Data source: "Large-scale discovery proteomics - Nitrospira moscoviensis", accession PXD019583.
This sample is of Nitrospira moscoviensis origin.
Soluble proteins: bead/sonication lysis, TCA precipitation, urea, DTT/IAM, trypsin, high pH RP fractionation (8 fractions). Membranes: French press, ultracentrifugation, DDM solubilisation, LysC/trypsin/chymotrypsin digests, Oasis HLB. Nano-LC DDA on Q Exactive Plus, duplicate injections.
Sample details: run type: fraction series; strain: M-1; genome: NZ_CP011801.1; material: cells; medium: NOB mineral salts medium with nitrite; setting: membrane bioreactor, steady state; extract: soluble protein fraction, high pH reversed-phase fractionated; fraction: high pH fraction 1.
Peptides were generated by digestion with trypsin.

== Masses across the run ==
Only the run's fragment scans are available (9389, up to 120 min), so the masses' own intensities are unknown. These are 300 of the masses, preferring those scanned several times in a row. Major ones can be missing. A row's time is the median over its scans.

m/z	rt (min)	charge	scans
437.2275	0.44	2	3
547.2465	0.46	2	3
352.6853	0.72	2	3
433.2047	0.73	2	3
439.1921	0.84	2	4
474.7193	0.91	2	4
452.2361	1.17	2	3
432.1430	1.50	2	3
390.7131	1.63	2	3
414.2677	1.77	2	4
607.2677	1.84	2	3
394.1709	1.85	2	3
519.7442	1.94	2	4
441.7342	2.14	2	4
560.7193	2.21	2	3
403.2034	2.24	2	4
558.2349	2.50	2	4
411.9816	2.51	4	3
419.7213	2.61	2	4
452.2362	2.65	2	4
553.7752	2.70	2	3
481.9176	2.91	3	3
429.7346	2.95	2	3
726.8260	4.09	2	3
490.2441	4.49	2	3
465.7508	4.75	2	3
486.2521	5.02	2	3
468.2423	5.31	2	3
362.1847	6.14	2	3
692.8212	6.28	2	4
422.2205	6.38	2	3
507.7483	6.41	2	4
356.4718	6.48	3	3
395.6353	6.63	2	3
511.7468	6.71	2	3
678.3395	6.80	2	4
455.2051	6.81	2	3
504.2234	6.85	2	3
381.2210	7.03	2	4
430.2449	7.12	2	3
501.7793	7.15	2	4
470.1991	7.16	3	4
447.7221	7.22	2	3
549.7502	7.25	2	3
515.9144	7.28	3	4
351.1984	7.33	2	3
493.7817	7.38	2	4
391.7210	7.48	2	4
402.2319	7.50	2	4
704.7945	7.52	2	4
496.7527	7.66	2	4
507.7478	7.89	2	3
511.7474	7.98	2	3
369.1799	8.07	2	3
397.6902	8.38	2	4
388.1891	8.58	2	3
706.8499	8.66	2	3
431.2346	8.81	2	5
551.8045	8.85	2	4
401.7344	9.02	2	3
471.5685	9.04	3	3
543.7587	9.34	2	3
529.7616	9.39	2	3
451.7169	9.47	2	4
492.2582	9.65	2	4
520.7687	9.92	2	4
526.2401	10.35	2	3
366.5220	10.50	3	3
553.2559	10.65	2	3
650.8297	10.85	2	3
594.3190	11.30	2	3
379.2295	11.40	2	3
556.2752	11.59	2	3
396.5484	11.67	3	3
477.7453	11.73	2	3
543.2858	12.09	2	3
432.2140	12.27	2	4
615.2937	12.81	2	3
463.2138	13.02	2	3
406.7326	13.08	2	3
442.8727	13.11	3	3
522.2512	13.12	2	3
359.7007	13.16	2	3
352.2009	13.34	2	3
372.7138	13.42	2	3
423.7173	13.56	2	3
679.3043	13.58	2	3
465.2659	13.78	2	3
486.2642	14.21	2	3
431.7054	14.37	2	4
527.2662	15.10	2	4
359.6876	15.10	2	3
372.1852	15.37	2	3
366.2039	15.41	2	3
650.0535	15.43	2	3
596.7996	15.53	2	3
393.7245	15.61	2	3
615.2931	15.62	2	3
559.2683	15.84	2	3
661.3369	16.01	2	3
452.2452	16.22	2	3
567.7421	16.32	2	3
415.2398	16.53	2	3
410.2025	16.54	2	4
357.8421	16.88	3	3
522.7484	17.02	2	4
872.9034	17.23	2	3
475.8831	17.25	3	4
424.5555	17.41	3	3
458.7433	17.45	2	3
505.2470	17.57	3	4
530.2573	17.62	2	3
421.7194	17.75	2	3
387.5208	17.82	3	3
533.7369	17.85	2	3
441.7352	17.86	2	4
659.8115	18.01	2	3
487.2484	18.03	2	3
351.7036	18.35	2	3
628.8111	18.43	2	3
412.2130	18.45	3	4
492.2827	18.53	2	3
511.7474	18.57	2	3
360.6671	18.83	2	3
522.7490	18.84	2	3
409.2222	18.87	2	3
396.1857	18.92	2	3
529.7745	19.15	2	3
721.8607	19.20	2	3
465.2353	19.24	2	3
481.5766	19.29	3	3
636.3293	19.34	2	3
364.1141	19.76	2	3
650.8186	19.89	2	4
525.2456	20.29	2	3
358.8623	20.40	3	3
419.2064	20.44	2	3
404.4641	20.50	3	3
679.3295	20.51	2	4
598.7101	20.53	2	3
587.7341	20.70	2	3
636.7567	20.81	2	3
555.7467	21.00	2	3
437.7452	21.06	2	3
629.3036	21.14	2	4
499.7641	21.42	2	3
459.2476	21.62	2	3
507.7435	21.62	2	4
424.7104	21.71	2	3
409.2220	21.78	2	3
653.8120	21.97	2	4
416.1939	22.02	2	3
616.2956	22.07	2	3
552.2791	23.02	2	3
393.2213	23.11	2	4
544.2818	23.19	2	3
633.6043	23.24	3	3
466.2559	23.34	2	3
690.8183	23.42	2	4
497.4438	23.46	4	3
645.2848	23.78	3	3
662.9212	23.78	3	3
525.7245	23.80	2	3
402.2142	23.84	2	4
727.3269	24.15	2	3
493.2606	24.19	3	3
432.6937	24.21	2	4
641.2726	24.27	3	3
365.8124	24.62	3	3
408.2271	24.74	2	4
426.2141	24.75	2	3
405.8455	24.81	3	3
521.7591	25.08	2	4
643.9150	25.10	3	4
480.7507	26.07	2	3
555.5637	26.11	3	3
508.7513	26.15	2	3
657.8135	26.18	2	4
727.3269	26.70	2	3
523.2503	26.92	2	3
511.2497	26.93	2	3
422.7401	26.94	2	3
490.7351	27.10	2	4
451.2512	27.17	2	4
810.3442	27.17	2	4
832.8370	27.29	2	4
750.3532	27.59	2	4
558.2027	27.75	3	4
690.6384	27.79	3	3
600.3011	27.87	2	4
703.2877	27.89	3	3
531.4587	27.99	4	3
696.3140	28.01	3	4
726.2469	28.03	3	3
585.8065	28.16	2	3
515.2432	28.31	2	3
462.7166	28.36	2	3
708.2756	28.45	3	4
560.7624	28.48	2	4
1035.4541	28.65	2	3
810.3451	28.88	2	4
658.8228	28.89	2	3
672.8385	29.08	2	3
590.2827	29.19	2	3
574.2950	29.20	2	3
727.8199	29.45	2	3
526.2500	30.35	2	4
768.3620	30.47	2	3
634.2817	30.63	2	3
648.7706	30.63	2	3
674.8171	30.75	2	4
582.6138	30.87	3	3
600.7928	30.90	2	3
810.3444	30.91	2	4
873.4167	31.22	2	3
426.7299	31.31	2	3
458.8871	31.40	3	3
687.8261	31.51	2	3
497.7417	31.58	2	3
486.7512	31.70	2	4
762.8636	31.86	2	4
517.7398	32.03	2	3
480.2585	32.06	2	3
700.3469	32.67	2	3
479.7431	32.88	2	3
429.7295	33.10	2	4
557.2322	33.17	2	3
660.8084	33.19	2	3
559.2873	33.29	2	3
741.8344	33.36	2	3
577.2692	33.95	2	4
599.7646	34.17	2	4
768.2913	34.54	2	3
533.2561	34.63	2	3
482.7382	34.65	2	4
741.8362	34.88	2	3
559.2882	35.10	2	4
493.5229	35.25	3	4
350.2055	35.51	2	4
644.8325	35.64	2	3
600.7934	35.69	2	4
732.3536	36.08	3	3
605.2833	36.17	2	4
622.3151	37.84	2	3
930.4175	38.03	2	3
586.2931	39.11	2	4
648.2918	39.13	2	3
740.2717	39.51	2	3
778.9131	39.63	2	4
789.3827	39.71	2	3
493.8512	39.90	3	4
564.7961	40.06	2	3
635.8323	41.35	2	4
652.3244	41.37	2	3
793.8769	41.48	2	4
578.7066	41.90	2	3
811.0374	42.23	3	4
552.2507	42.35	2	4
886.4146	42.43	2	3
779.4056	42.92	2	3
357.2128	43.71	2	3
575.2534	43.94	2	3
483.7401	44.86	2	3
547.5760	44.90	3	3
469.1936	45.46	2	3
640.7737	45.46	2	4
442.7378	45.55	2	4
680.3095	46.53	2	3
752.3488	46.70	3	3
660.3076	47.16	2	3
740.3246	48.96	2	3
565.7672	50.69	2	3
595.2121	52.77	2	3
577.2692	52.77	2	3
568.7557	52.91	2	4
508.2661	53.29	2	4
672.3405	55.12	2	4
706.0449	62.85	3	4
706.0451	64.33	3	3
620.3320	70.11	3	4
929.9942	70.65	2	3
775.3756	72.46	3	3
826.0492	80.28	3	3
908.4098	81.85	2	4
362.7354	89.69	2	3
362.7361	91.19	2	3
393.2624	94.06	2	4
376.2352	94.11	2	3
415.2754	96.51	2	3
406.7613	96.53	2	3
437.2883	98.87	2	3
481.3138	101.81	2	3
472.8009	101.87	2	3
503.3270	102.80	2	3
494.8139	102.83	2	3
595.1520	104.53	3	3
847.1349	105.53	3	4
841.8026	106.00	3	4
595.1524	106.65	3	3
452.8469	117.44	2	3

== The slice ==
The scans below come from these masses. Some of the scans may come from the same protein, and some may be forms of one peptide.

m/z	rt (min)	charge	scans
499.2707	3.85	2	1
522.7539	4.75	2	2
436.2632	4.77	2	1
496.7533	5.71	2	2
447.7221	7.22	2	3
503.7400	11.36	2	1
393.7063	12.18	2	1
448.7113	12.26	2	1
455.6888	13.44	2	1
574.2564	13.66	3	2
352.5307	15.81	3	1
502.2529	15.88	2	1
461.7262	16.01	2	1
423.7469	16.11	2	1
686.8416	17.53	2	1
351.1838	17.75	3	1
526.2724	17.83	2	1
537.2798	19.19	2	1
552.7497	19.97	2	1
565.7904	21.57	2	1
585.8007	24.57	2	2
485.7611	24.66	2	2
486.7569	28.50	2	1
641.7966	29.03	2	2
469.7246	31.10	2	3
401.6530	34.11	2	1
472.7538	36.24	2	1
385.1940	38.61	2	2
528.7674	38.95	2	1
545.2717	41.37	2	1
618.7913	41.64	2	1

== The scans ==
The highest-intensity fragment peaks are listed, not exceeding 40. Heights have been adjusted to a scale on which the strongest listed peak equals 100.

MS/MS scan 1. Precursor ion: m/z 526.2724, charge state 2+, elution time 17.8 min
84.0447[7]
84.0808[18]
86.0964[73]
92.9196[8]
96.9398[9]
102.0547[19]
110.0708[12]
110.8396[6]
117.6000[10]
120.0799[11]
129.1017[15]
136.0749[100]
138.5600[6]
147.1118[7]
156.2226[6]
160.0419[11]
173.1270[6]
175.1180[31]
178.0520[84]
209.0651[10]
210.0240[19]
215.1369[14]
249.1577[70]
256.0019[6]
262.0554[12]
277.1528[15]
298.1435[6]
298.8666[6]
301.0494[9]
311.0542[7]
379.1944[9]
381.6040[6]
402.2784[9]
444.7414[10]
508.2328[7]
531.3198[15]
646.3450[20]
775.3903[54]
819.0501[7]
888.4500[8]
Fragment matches: {"imm E-18": 84.0447, "imm K-17": 84.0808, "imm L/I": 86.0964, "imm E": 102.0547, "imm Y": 136.0749, "y1": 175.1180, "a2": 249.1577, "b2": 277.1528, "y6-18^2": 379.1944, "y3": 402.2784, "y7^2": 444.7414, "y4": 531.3198, "y5": 646.3450, "y6": 775.3903}
Candidate: YLEDEKVR
Confidence: very high
Could also be: none close

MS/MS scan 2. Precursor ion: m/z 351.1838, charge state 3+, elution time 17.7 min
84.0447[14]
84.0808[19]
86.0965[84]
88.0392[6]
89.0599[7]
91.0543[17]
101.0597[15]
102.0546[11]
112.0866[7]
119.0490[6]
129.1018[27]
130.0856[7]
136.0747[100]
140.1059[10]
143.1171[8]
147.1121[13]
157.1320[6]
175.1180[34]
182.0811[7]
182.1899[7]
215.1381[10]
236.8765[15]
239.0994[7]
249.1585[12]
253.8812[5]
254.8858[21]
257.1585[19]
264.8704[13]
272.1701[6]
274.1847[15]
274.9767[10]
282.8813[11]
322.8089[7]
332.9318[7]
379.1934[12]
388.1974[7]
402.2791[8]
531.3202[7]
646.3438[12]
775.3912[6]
Same neutral mass as scan 1, at another charge and at about the same time. Recurring here: that scan's y1, y3, y4, y5 and y6.
Fragment matches: {"imm E-18": 84.0447, "imm K-17": 84.0808, "imm L/I": 86.0965, "imm D": 88.0392, "imm E": 102.0546, "imm R-17": 112.0866, "imm Y": 136.0747, "y1": 175.1180, "a2": 249.1585, "y2-17": 257.1585, "y2": 274.1847, "y6-18^2": 379.1934, "y6^2": 388.1974, "y3": 402.2791, "y4": 531.3202, "y5": 646.3438, "y6": 775.3912}
Candidate: YLEDEKVR
Confidence: very high
Could also be: none close

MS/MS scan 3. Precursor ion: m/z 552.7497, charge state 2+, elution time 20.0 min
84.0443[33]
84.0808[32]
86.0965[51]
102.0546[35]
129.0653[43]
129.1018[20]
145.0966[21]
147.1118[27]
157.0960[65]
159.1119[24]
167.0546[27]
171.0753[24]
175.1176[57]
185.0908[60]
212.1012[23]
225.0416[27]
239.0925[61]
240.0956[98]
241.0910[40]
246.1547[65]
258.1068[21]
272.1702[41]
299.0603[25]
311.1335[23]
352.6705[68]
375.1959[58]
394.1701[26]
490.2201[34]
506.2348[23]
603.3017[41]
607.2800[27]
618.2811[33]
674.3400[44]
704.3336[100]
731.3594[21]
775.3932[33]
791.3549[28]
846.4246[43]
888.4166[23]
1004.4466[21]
Fragment matches: {"imm E-18": 84.0443, "a1": 102.0546, "y1": 175.1176, "y6^2": 352.6705, "y3": 375.1959, "y4": 506.2348, "y5": 607.2800, "y6": 704.3336, "y8": 888.4166}
Candidate: ESPSPTMAER
Confidence: very high
Could also be: none close

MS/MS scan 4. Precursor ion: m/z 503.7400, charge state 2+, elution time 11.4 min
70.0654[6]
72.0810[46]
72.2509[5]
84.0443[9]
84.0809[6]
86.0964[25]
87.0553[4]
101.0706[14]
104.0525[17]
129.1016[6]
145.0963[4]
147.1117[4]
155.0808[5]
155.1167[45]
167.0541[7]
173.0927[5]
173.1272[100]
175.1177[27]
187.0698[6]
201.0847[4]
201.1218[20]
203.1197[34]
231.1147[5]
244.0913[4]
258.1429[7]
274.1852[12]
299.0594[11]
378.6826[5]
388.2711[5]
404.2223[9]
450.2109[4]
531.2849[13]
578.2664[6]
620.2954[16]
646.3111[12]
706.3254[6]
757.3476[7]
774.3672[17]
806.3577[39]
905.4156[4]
Fragment matches: {"imm E-18": 84.0443, "imm L/I": 86.0964, "a2": 173.1272, "y1": 175.1177, "internal GE": 187.0698, "b2": 201.1218, "b3": 258.1429, "y4": 404.2223, "y6": 620.2954, "y8": 806.3577}
Candidate: SLGESETGAR
Confidence: very high
Could also be: none close

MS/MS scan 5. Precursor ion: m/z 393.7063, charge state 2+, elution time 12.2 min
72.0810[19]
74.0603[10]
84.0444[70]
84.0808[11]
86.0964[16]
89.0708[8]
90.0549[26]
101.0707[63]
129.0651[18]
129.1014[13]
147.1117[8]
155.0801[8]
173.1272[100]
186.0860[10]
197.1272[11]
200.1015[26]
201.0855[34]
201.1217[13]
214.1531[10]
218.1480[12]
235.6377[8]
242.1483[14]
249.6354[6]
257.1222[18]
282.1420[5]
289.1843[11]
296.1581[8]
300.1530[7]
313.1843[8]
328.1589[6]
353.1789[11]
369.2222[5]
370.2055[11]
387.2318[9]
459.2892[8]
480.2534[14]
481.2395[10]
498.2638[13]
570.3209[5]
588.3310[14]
Fragment matches: {"imm Q-17": 84.0444, "imm L/I": 86.0964, "y1": 90.0549, "a1": 101.0707, "y2-18": 200.1015, "y2-17": 201.0855, "a2": 214.1531, "b2": 242.1483, "internal AGQ": 257.1222, "b3-17": 296.1581, "b3": 313.1843, "internal QAQ": 328.1589, "b4-17": 353.1789, "b4": 370.2055, "b5-18": 480.2534, "b5-17": 481.2395, "b5": 498.2638}
Candidate: QLAGQAQA
Confidence: very high
Could also be: none close

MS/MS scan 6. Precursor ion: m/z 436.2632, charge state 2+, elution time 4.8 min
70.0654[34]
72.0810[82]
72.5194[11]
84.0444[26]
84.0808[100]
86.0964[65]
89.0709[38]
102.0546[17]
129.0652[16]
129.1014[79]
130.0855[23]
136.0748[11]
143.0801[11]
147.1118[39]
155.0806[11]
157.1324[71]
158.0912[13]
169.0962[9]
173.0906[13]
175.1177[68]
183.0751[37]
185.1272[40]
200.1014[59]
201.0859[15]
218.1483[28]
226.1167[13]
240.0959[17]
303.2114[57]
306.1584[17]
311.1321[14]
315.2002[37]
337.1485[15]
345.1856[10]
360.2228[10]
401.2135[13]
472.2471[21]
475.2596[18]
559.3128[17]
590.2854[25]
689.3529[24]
Fragment matches: {"imm P": 70.0654, "imm V": 72.0810, "imm E-18": 84.0444, "imm K-17": 84.0808, "imm L/I": 86.0964, "imm E": 102.0546, "y1-18": 129.1014, "y1-17": 130.0855, "y1": 147.1118, "y2": 218.1483, "y3": 315.2002}
Candidate: KIESVPAK
Confidence: very low
Could also be: none close

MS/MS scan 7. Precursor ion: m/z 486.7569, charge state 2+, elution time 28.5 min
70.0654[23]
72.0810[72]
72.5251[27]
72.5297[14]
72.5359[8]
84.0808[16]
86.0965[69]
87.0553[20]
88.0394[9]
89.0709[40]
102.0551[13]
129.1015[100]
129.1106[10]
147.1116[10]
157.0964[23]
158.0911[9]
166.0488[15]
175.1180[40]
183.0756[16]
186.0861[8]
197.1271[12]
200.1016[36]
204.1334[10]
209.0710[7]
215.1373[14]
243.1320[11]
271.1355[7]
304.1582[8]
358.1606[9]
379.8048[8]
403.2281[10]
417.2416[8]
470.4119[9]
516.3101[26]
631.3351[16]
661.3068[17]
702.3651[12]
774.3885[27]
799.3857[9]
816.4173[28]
Fragment matches: {"imm V": 72.0810, "imm L/I": 86.0965, "imm N": 87.0553, "imm D": 88.0394, "imm E": 102.0551, "a2": 129.1015, "b2": 157.0964, "y1-17": 158.0911, "y1": 175.1180, "internal NA": 186.0861, "b3": 271.1355, "y2": 304.1582, "y3": 403.2281, "y4": 516.3101, "y5": 631.3351, "y6": 702.3651, "y7-17": 799.3857, "y7": 816.4173}
Candidate: GVNADLVER
Confidence: very high
Could also be: none close

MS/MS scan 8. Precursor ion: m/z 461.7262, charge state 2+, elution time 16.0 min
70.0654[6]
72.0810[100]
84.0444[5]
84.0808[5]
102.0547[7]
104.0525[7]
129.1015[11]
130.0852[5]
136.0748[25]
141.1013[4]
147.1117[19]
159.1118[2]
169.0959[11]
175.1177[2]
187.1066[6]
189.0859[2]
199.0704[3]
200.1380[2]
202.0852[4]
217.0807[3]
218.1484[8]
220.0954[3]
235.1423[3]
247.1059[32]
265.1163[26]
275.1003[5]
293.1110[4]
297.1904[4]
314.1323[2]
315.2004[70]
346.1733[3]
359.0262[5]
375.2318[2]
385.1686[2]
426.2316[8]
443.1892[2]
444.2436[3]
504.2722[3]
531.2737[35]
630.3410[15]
Fragment matches: {"imm P": 70.0654, "imm V": 72.0810, "imm E-18": 84.0444, "imm K-17": 84.0808, "a1": 102.0547, "y1-18": 129.1015, "y1-17": 130.0852, "imm Y": 136.0748, "internal PA-28": 141.1013, "y1": 147.1117, "internal VS-28": 159.1118, "internal PA": 169.0959, "internal VS": 187.1066, "internal SE-28": 189.0859, "internal SE-18": 199.0704, "y2-18": 200.1380, "internal SE": 217.0807, "y2": 218.1484, "a2": 265.1163, "b2-18": 275.1003, "b2": 293.1110, "y3-18": 297.1904, "internal SEP": 314.1323, "y3": 315.2004, "internal SEPA": 385.1686, "y4-18": 426.2316, "y4": 444.2436, "y5": 531.2737, "y6": 630.3410}
Candidate: EYVSEPAK
Confidence: very high
Could also be: none close

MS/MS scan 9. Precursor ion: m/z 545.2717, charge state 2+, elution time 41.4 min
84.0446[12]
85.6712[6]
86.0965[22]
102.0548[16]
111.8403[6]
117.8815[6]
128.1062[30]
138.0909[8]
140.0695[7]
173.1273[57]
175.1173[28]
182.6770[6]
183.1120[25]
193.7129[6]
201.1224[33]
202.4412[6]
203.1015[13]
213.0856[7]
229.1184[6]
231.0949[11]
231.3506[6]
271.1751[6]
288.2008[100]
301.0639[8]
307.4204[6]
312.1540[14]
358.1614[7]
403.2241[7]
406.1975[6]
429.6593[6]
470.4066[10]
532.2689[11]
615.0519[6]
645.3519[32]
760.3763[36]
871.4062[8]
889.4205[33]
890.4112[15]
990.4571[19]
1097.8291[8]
Fragment matches: {"imm E-18": 84.0446, "imm L/I": 86.0965, "imm E": 102.0548, "a2": 173.1273, "y1": 175.1173, "b2-18": 183.1120, "b2": 201.1224, "internal TE-28": 203.1015, "internal TE-18": 213.0856, "internal DI": 229.1184, "internal TE": 231.0949, "y2-17": 271.1751, "y2": 288.2008, "b3-18": 312.1540, "y3": 403.2241, "y4": 532.2689, "y5": 645.3519, "y6": 760.3763, "y7-18": 871.4062, "y7": 889.4205, "y8": 990.4571}
Candidate: VTEDIEDLR
Confidence: very high
Could also be: none close

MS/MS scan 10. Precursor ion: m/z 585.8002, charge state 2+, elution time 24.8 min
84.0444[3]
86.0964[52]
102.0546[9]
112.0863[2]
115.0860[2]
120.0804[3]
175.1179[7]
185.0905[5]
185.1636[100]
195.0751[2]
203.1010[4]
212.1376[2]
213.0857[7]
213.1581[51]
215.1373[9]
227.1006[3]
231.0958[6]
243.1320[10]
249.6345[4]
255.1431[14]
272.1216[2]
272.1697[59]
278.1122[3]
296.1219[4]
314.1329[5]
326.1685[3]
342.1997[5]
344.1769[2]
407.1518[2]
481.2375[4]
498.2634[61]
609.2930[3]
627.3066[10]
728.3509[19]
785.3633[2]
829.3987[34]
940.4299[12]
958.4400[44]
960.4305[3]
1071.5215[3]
Fragment matches: {"imm E-18": 84.0444, "imm L/I": 86.0964, "imm E": 102.0546, "imm R-17": 112.0863, "y1": 175.1179, "internal TT-18": 185.0905, "a2": 185.1636, "internal TT": 203.1010, "internal ET-18": 213.0857, "b2": 213.1581, "internal LE-28": 215.1373, "internal EP": 227.1006, "internal ET": 231.0958, "internal LE": 243.1320, "y2-17": 255.1431, "y2": 272.1697, "internal LET-18": 326.1685, "b3": 342.1997, "internal LET": 344.1769, "y4-17": 481.2375, "y4": 498.2634, "y5-18": 609.2930, "y5": 627.3066, "y6": 728.3509, "y7": 829.3987, "y8-18": 940.4299, "y8": 958.4400, "y9": 1071.5215}
Candidate: VLETTEPEPR
Confidence: very high
Could also be: none close

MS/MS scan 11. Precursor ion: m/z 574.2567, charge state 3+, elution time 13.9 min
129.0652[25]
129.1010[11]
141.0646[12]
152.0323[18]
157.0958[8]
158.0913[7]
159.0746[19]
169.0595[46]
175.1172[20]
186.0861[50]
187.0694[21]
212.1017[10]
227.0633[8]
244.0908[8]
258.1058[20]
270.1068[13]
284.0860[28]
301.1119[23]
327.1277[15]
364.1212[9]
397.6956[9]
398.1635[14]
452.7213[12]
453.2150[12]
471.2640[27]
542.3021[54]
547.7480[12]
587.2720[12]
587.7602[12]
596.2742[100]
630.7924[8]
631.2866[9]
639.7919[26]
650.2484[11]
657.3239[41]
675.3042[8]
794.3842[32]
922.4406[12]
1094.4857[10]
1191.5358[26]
Fragment matches: {"internal AS-18": 141.0646, "a2": 158.0913, "internal AS": 159.0746, "b2-17": 169.0595, "y1": 175.1172, "b2": 186.0861, "internal DA": 187.0694, "internal QD": 244.0908, "internal DAA": 258.1058, "internal PGD": 270.1068, "b3-17": 284.0860, "b3": 301.1119, "y7^2": 397.6956, "internal PGDQ": 398.1635, "y8-18^2": 452.7213, "y8-17^2": 453.2150, "y4": 471.2640, "y5": 542.3021, "y10^2": 547.7480, "y11-18^2": 587.2720, "y11-17^2": 587.7602, "y11^2": 596.2742, "y12^2": 639.7919, "internal PGDQHD": 650.2484, "y6": 657.3239, "y13^2": 675.3042, "y7": 794.3842, "y8": 922.4406, "y10": 1094.4857, "y11": 1191.5358}
Candidate: GQDAASPGDQHDAPQAR
Confidence: very high
Could also be: none close

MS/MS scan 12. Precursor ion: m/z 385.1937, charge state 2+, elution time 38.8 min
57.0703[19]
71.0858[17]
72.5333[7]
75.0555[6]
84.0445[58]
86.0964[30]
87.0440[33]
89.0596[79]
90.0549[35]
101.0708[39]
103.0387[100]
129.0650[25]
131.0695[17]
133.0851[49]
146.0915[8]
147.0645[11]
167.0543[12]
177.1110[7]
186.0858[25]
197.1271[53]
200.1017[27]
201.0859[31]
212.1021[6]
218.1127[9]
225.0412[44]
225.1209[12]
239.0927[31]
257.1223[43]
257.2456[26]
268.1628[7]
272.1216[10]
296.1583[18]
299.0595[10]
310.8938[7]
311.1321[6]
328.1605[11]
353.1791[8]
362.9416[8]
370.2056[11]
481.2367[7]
Compared with scan 5, this peptide measures about 17.03 Da lighter. Shared peaks include that scan's y1. Moved by the same mass: scan 5's b2 to 225.1209, b3 to 296.1583, b4 to 353.1791, b5 to 481.2367.
Fragment matches: {"a1": 84.0445, "imm L/I": 86.0964, "y1": 90.0549, "imm Q": 101.0708, "a2": 197.1271, "y2-18": 200.1017, "y2-17": 201.0859, "y2": 218.1127, "b2": 225.1209, "internal AGQ": 257.1223, "a3": 268.1628, "y3-17": 272.1216, "b3": 296.1583, "internal QAQ": 328.1605, "b4": 353.1791, "internal LAGQ": 370.2056, "b5": 481.2367}
Candidate: [Gln->pyro-Glu]-QLAGQAQA
Confidence: very high
Could also be: none close

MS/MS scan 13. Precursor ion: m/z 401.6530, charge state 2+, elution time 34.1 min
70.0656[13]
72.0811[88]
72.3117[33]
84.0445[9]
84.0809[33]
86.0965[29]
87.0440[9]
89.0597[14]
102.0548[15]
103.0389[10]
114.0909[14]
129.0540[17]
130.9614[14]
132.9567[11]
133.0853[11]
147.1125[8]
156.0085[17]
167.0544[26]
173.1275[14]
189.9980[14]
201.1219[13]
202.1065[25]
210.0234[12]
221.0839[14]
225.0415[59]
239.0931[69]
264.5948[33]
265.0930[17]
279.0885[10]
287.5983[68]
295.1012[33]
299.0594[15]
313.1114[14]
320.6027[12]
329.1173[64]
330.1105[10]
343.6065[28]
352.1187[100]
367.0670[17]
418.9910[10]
Fragment matches: none made
Candidate: unknown

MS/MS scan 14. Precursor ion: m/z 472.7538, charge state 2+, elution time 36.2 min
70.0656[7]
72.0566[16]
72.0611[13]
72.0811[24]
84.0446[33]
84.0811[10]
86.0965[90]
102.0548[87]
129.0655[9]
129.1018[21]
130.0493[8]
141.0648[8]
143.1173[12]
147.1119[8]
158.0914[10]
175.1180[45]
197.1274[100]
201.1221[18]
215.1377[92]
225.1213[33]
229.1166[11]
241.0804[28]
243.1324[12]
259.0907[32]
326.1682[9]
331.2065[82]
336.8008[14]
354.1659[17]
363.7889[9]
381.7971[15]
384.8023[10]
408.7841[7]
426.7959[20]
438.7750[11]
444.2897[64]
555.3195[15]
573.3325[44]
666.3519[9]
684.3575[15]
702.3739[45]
Fragment matches: {"imm V": 72.0811, "imm E-18": 84.0446, "imm L/I": 86.0965, "a1": 102.0548, "y1-17": 158.0914, "y1": 175.1180, "a2": 215.1377, "b2-18": 225.1213, "internal EE-18": 241.0804, "b2": 243.1324, "internal EE": 259.0907, "y3": 331.2065, "b3-18": 354.1659, "y4": 444.2897, "y5-18": 555.3195, "y5": 573.3325, "y6-18": 684.3575, "y6": 702.3739}
Candidate: ELEELGVR
Confidence: very high
Could also be: none close

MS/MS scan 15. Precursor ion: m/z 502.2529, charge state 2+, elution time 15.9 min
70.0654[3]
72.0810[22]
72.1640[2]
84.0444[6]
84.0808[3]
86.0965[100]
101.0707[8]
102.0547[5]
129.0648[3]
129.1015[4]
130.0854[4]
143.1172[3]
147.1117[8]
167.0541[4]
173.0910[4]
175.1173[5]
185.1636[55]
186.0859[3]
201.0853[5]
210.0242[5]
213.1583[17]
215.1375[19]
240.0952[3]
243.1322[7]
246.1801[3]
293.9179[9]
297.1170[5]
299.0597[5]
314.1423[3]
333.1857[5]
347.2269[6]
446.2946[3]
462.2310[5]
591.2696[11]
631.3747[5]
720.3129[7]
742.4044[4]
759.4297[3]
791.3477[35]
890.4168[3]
Fragment matches: {"imm V": 72.0810, "imm E-18": 84.0444, "imm L/I": 86.0965, "imm E": 102.0547, "internal AE-28": 173.0910, "y1": 175.1173, "a2": 185.1636, "internal AE": 201.0853, "b2": 213.1583, "y3": 333.1857, "y4": 462.2310, "y5": 591.2696, "y6": 720.3129, "y7": 791.3477, "y8": 890.4168}
Candidate: LVAEEETGR
Confidence: very high
Could also be: none close

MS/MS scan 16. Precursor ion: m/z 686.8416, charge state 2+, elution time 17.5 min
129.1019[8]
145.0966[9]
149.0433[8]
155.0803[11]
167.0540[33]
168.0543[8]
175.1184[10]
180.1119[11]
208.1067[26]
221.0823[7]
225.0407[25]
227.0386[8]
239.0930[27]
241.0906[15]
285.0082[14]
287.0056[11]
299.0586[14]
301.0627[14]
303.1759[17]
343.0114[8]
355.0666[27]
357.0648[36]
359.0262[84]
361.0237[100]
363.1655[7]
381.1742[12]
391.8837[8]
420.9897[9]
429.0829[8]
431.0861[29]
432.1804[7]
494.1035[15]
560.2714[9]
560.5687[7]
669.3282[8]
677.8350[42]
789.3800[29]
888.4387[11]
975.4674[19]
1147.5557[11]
Fragment matches: {"y1": 175.1184, "b2-18": 208.1067, "y2": 303.1759, "b4-17": 381.1742, "y5": 560.2714, "prec-18^2": 677.8350, "y7": 789.3800, "y8": 888.4387, "y9": 975.4674, "y11": 1147.5557}
Candidate: QPATSVTQGAEQR
Confidence: very high
Could also be: none close

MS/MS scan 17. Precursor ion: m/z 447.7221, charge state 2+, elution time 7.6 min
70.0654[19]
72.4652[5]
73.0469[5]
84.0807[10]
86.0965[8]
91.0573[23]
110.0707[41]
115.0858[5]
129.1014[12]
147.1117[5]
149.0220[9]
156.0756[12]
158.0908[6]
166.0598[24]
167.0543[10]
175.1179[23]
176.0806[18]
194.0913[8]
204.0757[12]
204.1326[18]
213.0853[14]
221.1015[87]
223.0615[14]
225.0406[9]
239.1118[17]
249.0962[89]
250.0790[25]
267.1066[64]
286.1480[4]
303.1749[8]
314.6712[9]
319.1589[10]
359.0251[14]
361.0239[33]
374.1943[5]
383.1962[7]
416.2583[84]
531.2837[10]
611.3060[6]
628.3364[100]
Fragment matches: {"imm P": 70.0654, "imm L/I": 86.0965, "imm H": 110.0707, "y1-17": 158.0908, "y1": 175.1179, "internal PD": 213.0853, "a2": 239.1118, "b2-18": 249.0962, "b2": 267.1066, "y3-17": 286.1480, "y3": 303.1749, "y6^2": 314.6712, "y7-18^2": 374.1943, "y7^2": 383.1962, "y4": 416.2583, "y5": 531.2837, "y6-17": 611.3060, "y6": 628.3364}
Candidate: EHPDIGAR
Confidence: very high
Could also be: none close

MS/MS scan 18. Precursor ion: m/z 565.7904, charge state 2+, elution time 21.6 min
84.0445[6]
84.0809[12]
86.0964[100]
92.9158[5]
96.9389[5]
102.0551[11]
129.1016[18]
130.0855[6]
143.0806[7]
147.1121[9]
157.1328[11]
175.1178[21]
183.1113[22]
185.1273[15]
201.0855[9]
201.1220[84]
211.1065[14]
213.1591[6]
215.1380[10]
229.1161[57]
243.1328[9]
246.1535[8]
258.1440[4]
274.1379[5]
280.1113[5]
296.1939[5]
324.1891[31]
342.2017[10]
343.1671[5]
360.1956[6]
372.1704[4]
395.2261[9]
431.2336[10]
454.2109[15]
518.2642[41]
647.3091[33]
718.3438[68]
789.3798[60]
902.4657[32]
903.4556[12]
Fragment matches: {"imm E-18": 84.0445, "imm L/I": 86.0964, "a1": 102.0551, "internal AA": 143.0806, "internal LA-28": 157.1328, "y1": 175.1178, "internal LA": 185.1273, "internal AE": 201.0855, "a2": 201.1220, "b2-18": 211.1065, "internal VL": 213.1591, "b2": 229.1161, "y2": 246.1535, "b3-18": 324.1891, "b3": 342.2017, "y3-17": 343.1671, "y3": 360.1956, "b4-18": 395.2261, "y4": 431.2336, "y5": 518.2642, "y6": 647.3091, "y7": 718.3438, "y8": 789.3798, "y9": 902.4657}
Candidate: EVLAAESANAR
Confidence: very high
Could also be: none close

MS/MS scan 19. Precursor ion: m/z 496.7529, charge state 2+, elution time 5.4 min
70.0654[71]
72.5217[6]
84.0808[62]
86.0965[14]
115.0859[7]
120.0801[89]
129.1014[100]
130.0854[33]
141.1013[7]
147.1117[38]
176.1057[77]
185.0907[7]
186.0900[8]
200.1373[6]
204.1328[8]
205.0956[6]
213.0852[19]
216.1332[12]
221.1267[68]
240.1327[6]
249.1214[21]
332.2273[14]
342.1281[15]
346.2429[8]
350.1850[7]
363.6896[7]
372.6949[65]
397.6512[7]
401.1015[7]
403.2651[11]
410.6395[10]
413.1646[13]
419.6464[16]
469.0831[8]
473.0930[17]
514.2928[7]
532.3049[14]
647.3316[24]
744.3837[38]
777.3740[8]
Fragment matches: {"imm K-17": 84.0808, "imm L/I": 86.0965, "y1-18": 129.1014, "y1-17": 130.0854, "y1": 147.1117, "b2": 216.1332, "y6": 777.3740}
Candidate: SKIEEMQK
Confidence: high
Could also be: none close

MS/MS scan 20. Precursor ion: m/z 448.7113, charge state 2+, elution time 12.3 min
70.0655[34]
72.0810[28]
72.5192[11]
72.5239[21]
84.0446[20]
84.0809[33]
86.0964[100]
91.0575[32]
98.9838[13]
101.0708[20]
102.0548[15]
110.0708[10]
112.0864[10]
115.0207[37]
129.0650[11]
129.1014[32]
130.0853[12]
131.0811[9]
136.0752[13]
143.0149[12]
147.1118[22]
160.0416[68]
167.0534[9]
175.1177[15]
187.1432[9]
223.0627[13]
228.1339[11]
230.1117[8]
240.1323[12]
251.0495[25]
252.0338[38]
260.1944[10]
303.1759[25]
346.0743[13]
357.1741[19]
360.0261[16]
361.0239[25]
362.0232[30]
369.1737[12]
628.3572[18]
Fragment matches: none made
Candidate: no peptide assigned

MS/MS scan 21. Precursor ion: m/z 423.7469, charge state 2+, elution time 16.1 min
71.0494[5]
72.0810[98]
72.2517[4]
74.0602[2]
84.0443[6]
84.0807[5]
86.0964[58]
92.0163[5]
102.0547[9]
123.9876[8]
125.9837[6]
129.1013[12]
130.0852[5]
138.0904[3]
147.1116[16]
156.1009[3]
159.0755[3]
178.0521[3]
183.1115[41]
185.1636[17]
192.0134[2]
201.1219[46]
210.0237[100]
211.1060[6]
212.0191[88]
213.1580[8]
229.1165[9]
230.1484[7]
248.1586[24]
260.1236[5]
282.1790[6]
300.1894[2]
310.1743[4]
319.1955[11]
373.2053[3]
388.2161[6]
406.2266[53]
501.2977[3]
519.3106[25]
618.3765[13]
Fragment matches: {"imm V": 72.0810, "imm T": 74.0602, "imm E-18": 84.0443, "imm K-17": 84.0807, "imm L/I": 86.0964, "a1": 102.0547, "y1-18": 129.1013, "y1-17": 130.0852, "y1": 147.1116, "internal SA": 159.0755, "internal VI-28": 185.1636, "a2": 201.1219, "b2-18": 211.1060, "internal VI": 213.1580, "b2": 229.1165, "y2-18": 230.1484, "y2": 248.1586, "internal SAT": 260.1236, "a3": 300.1894, "b3-18": 310.1743, "y3": 319.1955, "internal ISAT": 373.2053, "y4-18": 388.2161, "y4": 406.2266, "y5-18": 501.2977, "y5": 519.3106, "y6": 618.3765}
Candidate: EVVISATK
Confidence: very high
Could also be: none close

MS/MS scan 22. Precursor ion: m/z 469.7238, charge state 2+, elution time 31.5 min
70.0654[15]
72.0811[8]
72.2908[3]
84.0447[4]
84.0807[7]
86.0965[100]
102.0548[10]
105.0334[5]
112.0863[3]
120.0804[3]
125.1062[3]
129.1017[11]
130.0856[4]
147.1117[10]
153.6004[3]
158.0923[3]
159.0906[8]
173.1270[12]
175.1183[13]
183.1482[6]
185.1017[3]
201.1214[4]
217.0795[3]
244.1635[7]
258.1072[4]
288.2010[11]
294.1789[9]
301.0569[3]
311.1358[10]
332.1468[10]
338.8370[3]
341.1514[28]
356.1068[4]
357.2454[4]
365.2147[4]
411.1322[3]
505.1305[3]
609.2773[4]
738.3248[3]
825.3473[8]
Fragment matches: {"imm E-18": 84.0447, "imm K-17": 84.0807, "imm L/I": 86.0965, "imm E": 102.0548, "imm F": 120.0804, "y1-18": 129.1017, "y1-17": 130.0856, "y1": 147.1117, "a2": 173.1270, "b2": 201.1214, "internal SE": 217.0795, "y2": 294.1789, "y3": 365.2147, "y5": 609.2773, "y6": 738.3248, "y7": 825.3473}
Candidate: LSEEDAFK
Confidence: very high
Could also be: none close

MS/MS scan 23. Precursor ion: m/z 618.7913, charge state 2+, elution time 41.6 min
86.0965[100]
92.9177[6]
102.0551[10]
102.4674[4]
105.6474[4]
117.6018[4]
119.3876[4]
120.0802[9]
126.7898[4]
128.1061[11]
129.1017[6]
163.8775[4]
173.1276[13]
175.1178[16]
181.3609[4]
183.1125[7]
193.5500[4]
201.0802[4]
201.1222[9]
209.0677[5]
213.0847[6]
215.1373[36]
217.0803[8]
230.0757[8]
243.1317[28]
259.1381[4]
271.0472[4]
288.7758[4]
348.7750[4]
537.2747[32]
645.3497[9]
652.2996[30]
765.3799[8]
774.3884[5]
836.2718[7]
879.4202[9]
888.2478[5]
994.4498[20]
Fragment matches: none made
Candidate: no confident match

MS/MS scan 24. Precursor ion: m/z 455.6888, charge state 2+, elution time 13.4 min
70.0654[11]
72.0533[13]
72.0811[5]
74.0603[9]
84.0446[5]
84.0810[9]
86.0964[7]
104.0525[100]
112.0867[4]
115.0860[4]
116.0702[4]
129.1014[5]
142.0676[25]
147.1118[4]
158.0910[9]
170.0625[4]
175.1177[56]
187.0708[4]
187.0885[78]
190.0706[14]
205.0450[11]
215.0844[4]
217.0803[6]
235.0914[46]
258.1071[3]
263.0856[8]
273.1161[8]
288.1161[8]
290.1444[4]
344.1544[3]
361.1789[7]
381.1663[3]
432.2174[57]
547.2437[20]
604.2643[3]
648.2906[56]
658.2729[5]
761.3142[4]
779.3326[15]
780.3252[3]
Fragment matches: {"imm T": 74.0603, "imm M": 104.0525, "imm R-17": 112.0867, "y1-17": 158.0910, "y1": 175.1177, "internal DA": 187.0708, "internal TD": 217.0803, "a2": 235.0914, "internal DAA": 258.1071, "b2": 263.0856, "y2-17": 273.1161, "internal TDA": 288.1161, "y2": 290.1444, "y3-17": 344.1544, "y3": 361.1789, "y7-18^2": 381.1663, "y4": 432.2174, "y5": 547.2437, "y6": 648.2906, "y7-18": 761.3142, "y7": 779.3326}
Candidate: MMTDAADR
Confidence: very high
Could also be: none close

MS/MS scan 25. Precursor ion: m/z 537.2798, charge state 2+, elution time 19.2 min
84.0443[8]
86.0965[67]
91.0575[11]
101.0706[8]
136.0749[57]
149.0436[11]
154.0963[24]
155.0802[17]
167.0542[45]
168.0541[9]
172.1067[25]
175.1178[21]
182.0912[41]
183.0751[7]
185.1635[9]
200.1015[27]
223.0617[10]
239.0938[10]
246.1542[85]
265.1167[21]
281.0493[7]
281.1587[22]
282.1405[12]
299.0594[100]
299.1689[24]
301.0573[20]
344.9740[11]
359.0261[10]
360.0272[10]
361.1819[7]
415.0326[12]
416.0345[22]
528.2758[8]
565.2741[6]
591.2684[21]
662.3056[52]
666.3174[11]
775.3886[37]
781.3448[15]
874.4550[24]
Fragment matches: {"imm E-18": 84.0443, "imm L/I": 86.0965, "a1": 101.0706, "a2": 172.1067, "y1": 175.1178, "b2-18": 182.0912, "b2-17": 183.0751, "b2": 200.1015, "y2": 246.1542, "b3-18": 281.1587, "b3-17": 282.1405, "b3": 299.1689, "y3": 361.1819, "prec-18^2": 528.2758, "y5": 591.2684, "y6": 662.3056, "y7": 775.3886, "y8": 874.4550}
Candidate: QAVIATEDAR
Confidence: very high
Could also be: none close

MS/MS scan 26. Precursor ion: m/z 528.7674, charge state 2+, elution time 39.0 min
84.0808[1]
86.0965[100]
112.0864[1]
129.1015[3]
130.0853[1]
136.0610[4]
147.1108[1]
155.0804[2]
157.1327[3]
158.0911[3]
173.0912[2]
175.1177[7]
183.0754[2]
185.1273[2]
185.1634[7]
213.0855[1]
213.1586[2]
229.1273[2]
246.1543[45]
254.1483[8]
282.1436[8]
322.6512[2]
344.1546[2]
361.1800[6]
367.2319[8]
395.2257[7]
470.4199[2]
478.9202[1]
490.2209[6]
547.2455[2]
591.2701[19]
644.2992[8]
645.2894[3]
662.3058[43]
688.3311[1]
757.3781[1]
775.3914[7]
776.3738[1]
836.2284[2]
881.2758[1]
Compared with scan 25, this peptide measures about 17.02 Da lighter. The peaks in common include that scan's y1, y2, y3, y5, y6 and y7. Shifted by that mass: that scan's b2 to 183.0754, b3 to 282.1436.
Fragment matches: {"imm L/I": 86.0965, "imm R-17": 112.0864, "a2": 155.0804, "internal IA-28": 157.1327, "y1-17": 158.0911, "internal AT": 173.0912, "y1": 175.1177, "b2": 183.0754, "internal IA": 185.1273, "internal VI-28": 185.1634, "internal VI": 213.1586, "y2-17": 229.1273, "y2": 246.1543, "a3": 254.1483, "b3": 282.1436, "y6-18^2": 322.6512, "y3-17": 344.1546, "y3": 361.1800, "a4": 367.2319, "b4": 395.2257, "y4": 490.2209, "y5": 591.2701, "y6-18": 644.2992, "y6": 662.3058, "y7-18": 757.3781, "y7": 775.3914}
Candidate: [Gln->pyro-Glu]-QAVIATEDAR
Confidence: very high
Could also be: none close

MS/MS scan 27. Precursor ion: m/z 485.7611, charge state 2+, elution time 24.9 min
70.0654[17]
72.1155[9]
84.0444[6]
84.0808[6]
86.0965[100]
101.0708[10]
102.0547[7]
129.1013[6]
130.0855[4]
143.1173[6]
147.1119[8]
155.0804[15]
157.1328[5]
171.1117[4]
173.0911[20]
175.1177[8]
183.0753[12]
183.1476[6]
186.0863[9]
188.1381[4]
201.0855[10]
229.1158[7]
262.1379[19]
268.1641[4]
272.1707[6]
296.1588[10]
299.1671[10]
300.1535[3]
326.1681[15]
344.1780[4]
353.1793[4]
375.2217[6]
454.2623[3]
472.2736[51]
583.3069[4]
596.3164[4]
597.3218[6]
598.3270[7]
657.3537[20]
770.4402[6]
Fragment matches: {"imm P": 70.0654, "imm E-18": 84.0444, "imm K-17": 84.0808, "imm L/I": 86.0965, "imm Q": 101.0708, "a1": 102.0547, "y1-18": 129.1013, "y1-17": 130.0855, "internal LG-28": 143.1173, "y1": 147.1119, "internal LG": 171.1117, "a2": 173.0911, "b2-18": 183.0753, "internal GQ": 186.0863, "b2": 201.0855, "internal LD": 229.1158, "y2": 262.1379, "b3-18": 296.1588, "internal LGQ": 299.1671, "internal PLD": 326.1681, "b4-18": 353.1793, "y3": 375.2217, "y4-18": 454.2623, "y4": 472.2736, "y5-17": 583.3069, "y6": 657.3537, "y7": 770.4402}
Candidate: EALGQPLDK
Confidence: very high
Could also be: none close

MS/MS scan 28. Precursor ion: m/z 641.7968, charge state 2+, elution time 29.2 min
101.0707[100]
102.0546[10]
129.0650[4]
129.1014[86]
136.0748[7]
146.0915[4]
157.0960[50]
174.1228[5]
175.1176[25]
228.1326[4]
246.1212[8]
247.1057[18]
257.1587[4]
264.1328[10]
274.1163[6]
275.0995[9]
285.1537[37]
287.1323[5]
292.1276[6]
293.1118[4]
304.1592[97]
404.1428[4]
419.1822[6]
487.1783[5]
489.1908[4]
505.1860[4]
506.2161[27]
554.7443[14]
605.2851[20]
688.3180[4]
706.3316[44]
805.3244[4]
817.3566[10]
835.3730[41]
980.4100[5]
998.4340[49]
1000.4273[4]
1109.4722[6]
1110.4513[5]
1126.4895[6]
Fragment matches: {"imm Q": 101.0707, "imm E": 102.0546, "a2": 129.1014, "imm Y": 136.0748, "b2": 157.0960, "y1": 175.1176, "internal VQ": 228.1326, "a3": 257.1587, "internal QY-28": 264.1328, "internal YE-18": 275.0995, "b3": 285.1537, "y2-17": 287.1323, "internal QY": 292.1276, "internal YE": 293.1118, "y2": 304.1592, "y3": 419.1822, "y4-17": 489.1908, "y4": 506.2161, "y9-18^2": 554.7443, "y5": 605.2851, "y6-18": 688.3180, "y6": 706.3316, "y7-18": 817.3566, "y7": 835.3730, "y8": 998.4340, "y9-17": 1109.4722, "y9": 1126.4895}
Candidate: GVQYETVSDER
Confidence: very high
Could also be: none close

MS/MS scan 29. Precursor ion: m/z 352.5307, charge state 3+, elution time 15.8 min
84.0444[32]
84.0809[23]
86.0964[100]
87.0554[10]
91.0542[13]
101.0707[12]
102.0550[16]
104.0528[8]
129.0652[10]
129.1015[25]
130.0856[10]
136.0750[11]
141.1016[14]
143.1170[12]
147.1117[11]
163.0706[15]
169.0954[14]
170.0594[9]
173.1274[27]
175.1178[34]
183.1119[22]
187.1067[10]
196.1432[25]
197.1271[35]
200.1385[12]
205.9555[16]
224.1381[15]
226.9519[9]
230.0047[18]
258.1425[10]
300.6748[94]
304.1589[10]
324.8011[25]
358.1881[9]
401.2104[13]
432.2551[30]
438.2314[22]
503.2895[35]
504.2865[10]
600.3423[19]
Fragment matches: {"imm E-18": 84.0444, "imm K-17": 84.0809, "imm L/I": 86.0964, "a1": 101.0707, "imm E": 102.0550, "internal PA-28": 141.1016, "internal PA": 169.0954, "y1": 175.1178, "internal AK": 200.1385, "b2-18": 224.1381, "internal KE": 258.1425, "y5^2": 300.6748, "y2": 304.1589, "y6^2": 358.1881, "y3": 432.2551, "b4-18": 438.2314, "y4": 503.2895, "y5": 600.3423}
Candidate: QLVDPAKER
Confidence: very high
Could also be: none close

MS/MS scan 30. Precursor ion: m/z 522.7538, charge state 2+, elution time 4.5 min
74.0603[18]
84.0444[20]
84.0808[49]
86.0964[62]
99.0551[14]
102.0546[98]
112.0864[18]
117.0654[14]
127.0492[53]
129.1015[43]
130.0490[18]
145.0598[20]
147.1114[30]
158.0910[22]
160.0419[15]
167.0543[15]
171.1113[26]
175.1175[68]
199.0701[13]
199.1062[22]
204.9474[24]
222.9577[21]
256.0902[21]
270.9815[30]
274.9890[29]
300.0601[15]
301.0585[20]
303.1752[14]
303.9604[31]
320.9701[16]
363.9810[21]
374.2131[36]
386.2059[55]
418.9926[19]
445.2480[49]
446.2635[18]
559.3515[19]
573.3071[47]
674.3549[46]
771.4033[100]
Fragment matches: {"imm T": 74.0603, "imm E-18": 84.0444, "imm E": 102.0546, "imm R-17": 112.0864, "a2": 117.0654, "b2-18": 127.0492, "b2": 145.0598, "y1-17": 158.0910, "internal PT-28": 171.1113, "y1": 175.1175, "internal PT": 199.1062, "b3-18": 256.0902, "y2": 303.1752, "y3": 374.2131, "y7^2": 386.2059, "y4": 445.2480, "y5": 573.3071, "y6": 674.3549, "y7": 771.4033}
Candidate: GSEPTQAAQR
Confidence: very high
Could also be: none close

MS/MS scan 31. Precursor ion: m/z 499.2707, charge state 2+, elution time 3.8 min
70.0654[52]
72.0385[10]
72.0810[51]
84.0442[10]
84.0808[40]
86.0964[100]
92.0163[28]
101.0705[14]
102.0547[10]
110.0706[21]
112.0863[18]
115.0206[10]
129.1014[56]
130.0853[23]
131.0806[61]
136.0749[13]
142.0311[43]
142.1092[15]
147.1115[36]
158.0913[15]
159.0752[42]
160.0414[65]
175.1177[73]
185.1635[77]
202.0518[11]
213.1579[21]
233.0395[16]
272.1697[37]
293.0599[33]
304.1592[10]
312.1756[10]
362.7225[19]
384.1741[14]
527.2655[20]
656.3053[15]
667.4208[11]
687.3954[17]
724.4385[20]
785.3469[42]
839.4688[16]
Fragment matches: {"imm P": 70.0654, "imm V": 72.0810, "imm K-17": 84.0808, "imm R-17": 112.0863, "y1-18": 129.1014, "y1-17": 130.0853, "a2": 131.0806, "y1": 147.1115, "b2": 159.0752, "y7^2": 362.7225, "y6": 667.4208, "y7": 724.4385, "y8": 839.4688}
Candidate: SADGPARPVK
Confidence: high
Could also be: none close

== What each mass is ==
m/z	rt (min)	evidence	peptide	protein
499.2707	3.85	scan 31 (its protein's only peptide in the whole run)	SADGPARPVK	lnt (rests on one peptide)
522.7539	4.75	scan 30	GSEPTQAAQR	mrcA
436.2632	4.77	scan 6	KIESVPAK (only a guess)	Transcriptional regulator, NifA subfamily, Fis Family (A0A0K2GHP8), if the peptide is right
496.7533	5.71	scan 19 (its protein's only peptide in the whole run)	SKIEEMQK	histidine kinase (A0A0K2G6M1) (rests on one peptide)
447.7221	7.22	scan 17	EHPDIGAR	Putative Response regulator with HD domain (A0A0K2GAG8)
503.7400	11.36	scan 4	SLGESETGAR	mrcA
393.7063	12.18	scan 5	QLAGQAQA	porB
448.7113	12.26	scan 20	no label	-
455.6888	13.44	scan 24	MMTDAADR	Putative Response regulator with HD domain (A0A0K2GAG8)
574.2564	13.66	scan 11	GQDAASPGDQHDAPQAR	Transcriptional regulator, NifA subfamily, Fis Family (A0A0K2GHP8)
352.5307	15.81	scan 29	QLVDPAKER	leuS
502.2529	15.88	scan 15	LVAEEETGR	merA
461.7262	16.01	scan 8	EYVSEPAK	porB
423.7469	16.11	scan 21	EVVISATK	Putative Vitamin B12 transporter BtuB (A0A0K2GBC1)
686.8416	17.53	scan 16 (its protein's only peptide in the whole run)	QPATSVTQGAEQR	atoC (rests on one peptide)
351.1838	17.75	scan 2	YLEDEKVR	merA
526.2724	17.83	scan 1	YLEDEKVR	merA
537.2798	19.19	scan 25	QAVIATEDAR	mrcA
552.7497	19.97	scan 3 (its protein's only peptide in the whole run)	ESPSPTMAER	Putative PP-loop ATPase, YdaO type (A0A0K2GGT5) (rests on one peptide)
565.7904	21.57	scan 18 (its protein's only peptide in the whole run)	EVLAAESANAR	Glycosyltransferase RgtA/B/C/D-like domain-containing protein (A0A0K2GGM0) (rests on one peptide)
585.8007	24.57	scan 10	VLETTEPEPR	mrcA
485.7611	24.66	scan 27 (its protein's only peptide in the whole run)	EALGQPLDK	histidine kinase (A0A0K2GHE1) (rests on one peptide)
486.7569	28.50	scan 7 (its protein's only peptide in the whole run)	GVNADLVER	Protein NO VEIN C-terminal domain-containing protein (A0A0K2GBY8) (rests on one peptide)
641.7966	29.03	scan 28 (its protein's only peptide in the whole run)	GVQYETVSDER	Uncharacterized protein (A0A0K2GB04) (rests on one peptide)
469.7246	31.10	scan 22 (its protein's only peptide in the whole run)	LSEEDAFK	ANTAR domain-containing protein (A0A0K2GAP7) (rests on one peptide)
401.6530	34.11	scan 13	no label	-
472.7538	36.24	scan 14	ELEELGVR	Transcriptional regulator, NifA subfamily, Fis Family (A0A0K2GHP8)
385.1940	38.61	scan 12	[Gln->pyro-Glu]-QLAGQAQA	porB
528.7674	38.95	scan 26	[Gln->pyro-Glu]-QAVIATEDAR	mrcA
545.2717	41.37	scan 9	VTEDIEDLR	leuS
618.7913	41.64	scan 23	no label	-

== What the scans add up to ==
- Scans 1, 2 and 15: 2 peptides of Mercuric reductase (merA, A0A0K2GIB4). These scans cover residues 307-314 and 482-490 of its 554 residues.
- Scans 4, 10, 25, 26 and 30: 4 peptides of Penicillin-binding protein 1A (mrcA, A0A0K2GID9). These scans cover residues 97-106, 621-630, 699-708 and 767-776 of its 800 residues.
- Scans 5, 8 and 12: 2 peptides of Pyruvate:ferredoxin oxidoreductase, beta subunit (porB, A0A0K2G8G1). These scans cover residues 269-276 and 295-302 of its 302 residues.
- Scans 9 and 29: 2 peptides of Leucine--tRNA ligase (leuS, A0A0K2GJ43). These scans cover residues 520-528 and 674-682 of its 811 residues.
- Scans 11 and 14: 2 peptides of Transcriptional regulator, NifA subfamily, Fis Family (NITMOv2_4005, A0A0K2GHP8). These scans cover residues 2-18 and 279-286 of its 797 residues. Scan 6 may belong here too.
- Scans 17 and 24: 2 peptides of Putative Response regulator with HD domain (NITMOv2_1447, A0A0K2GAG8). These scans cover residues 1-8 and 260-267 of its 380 residues.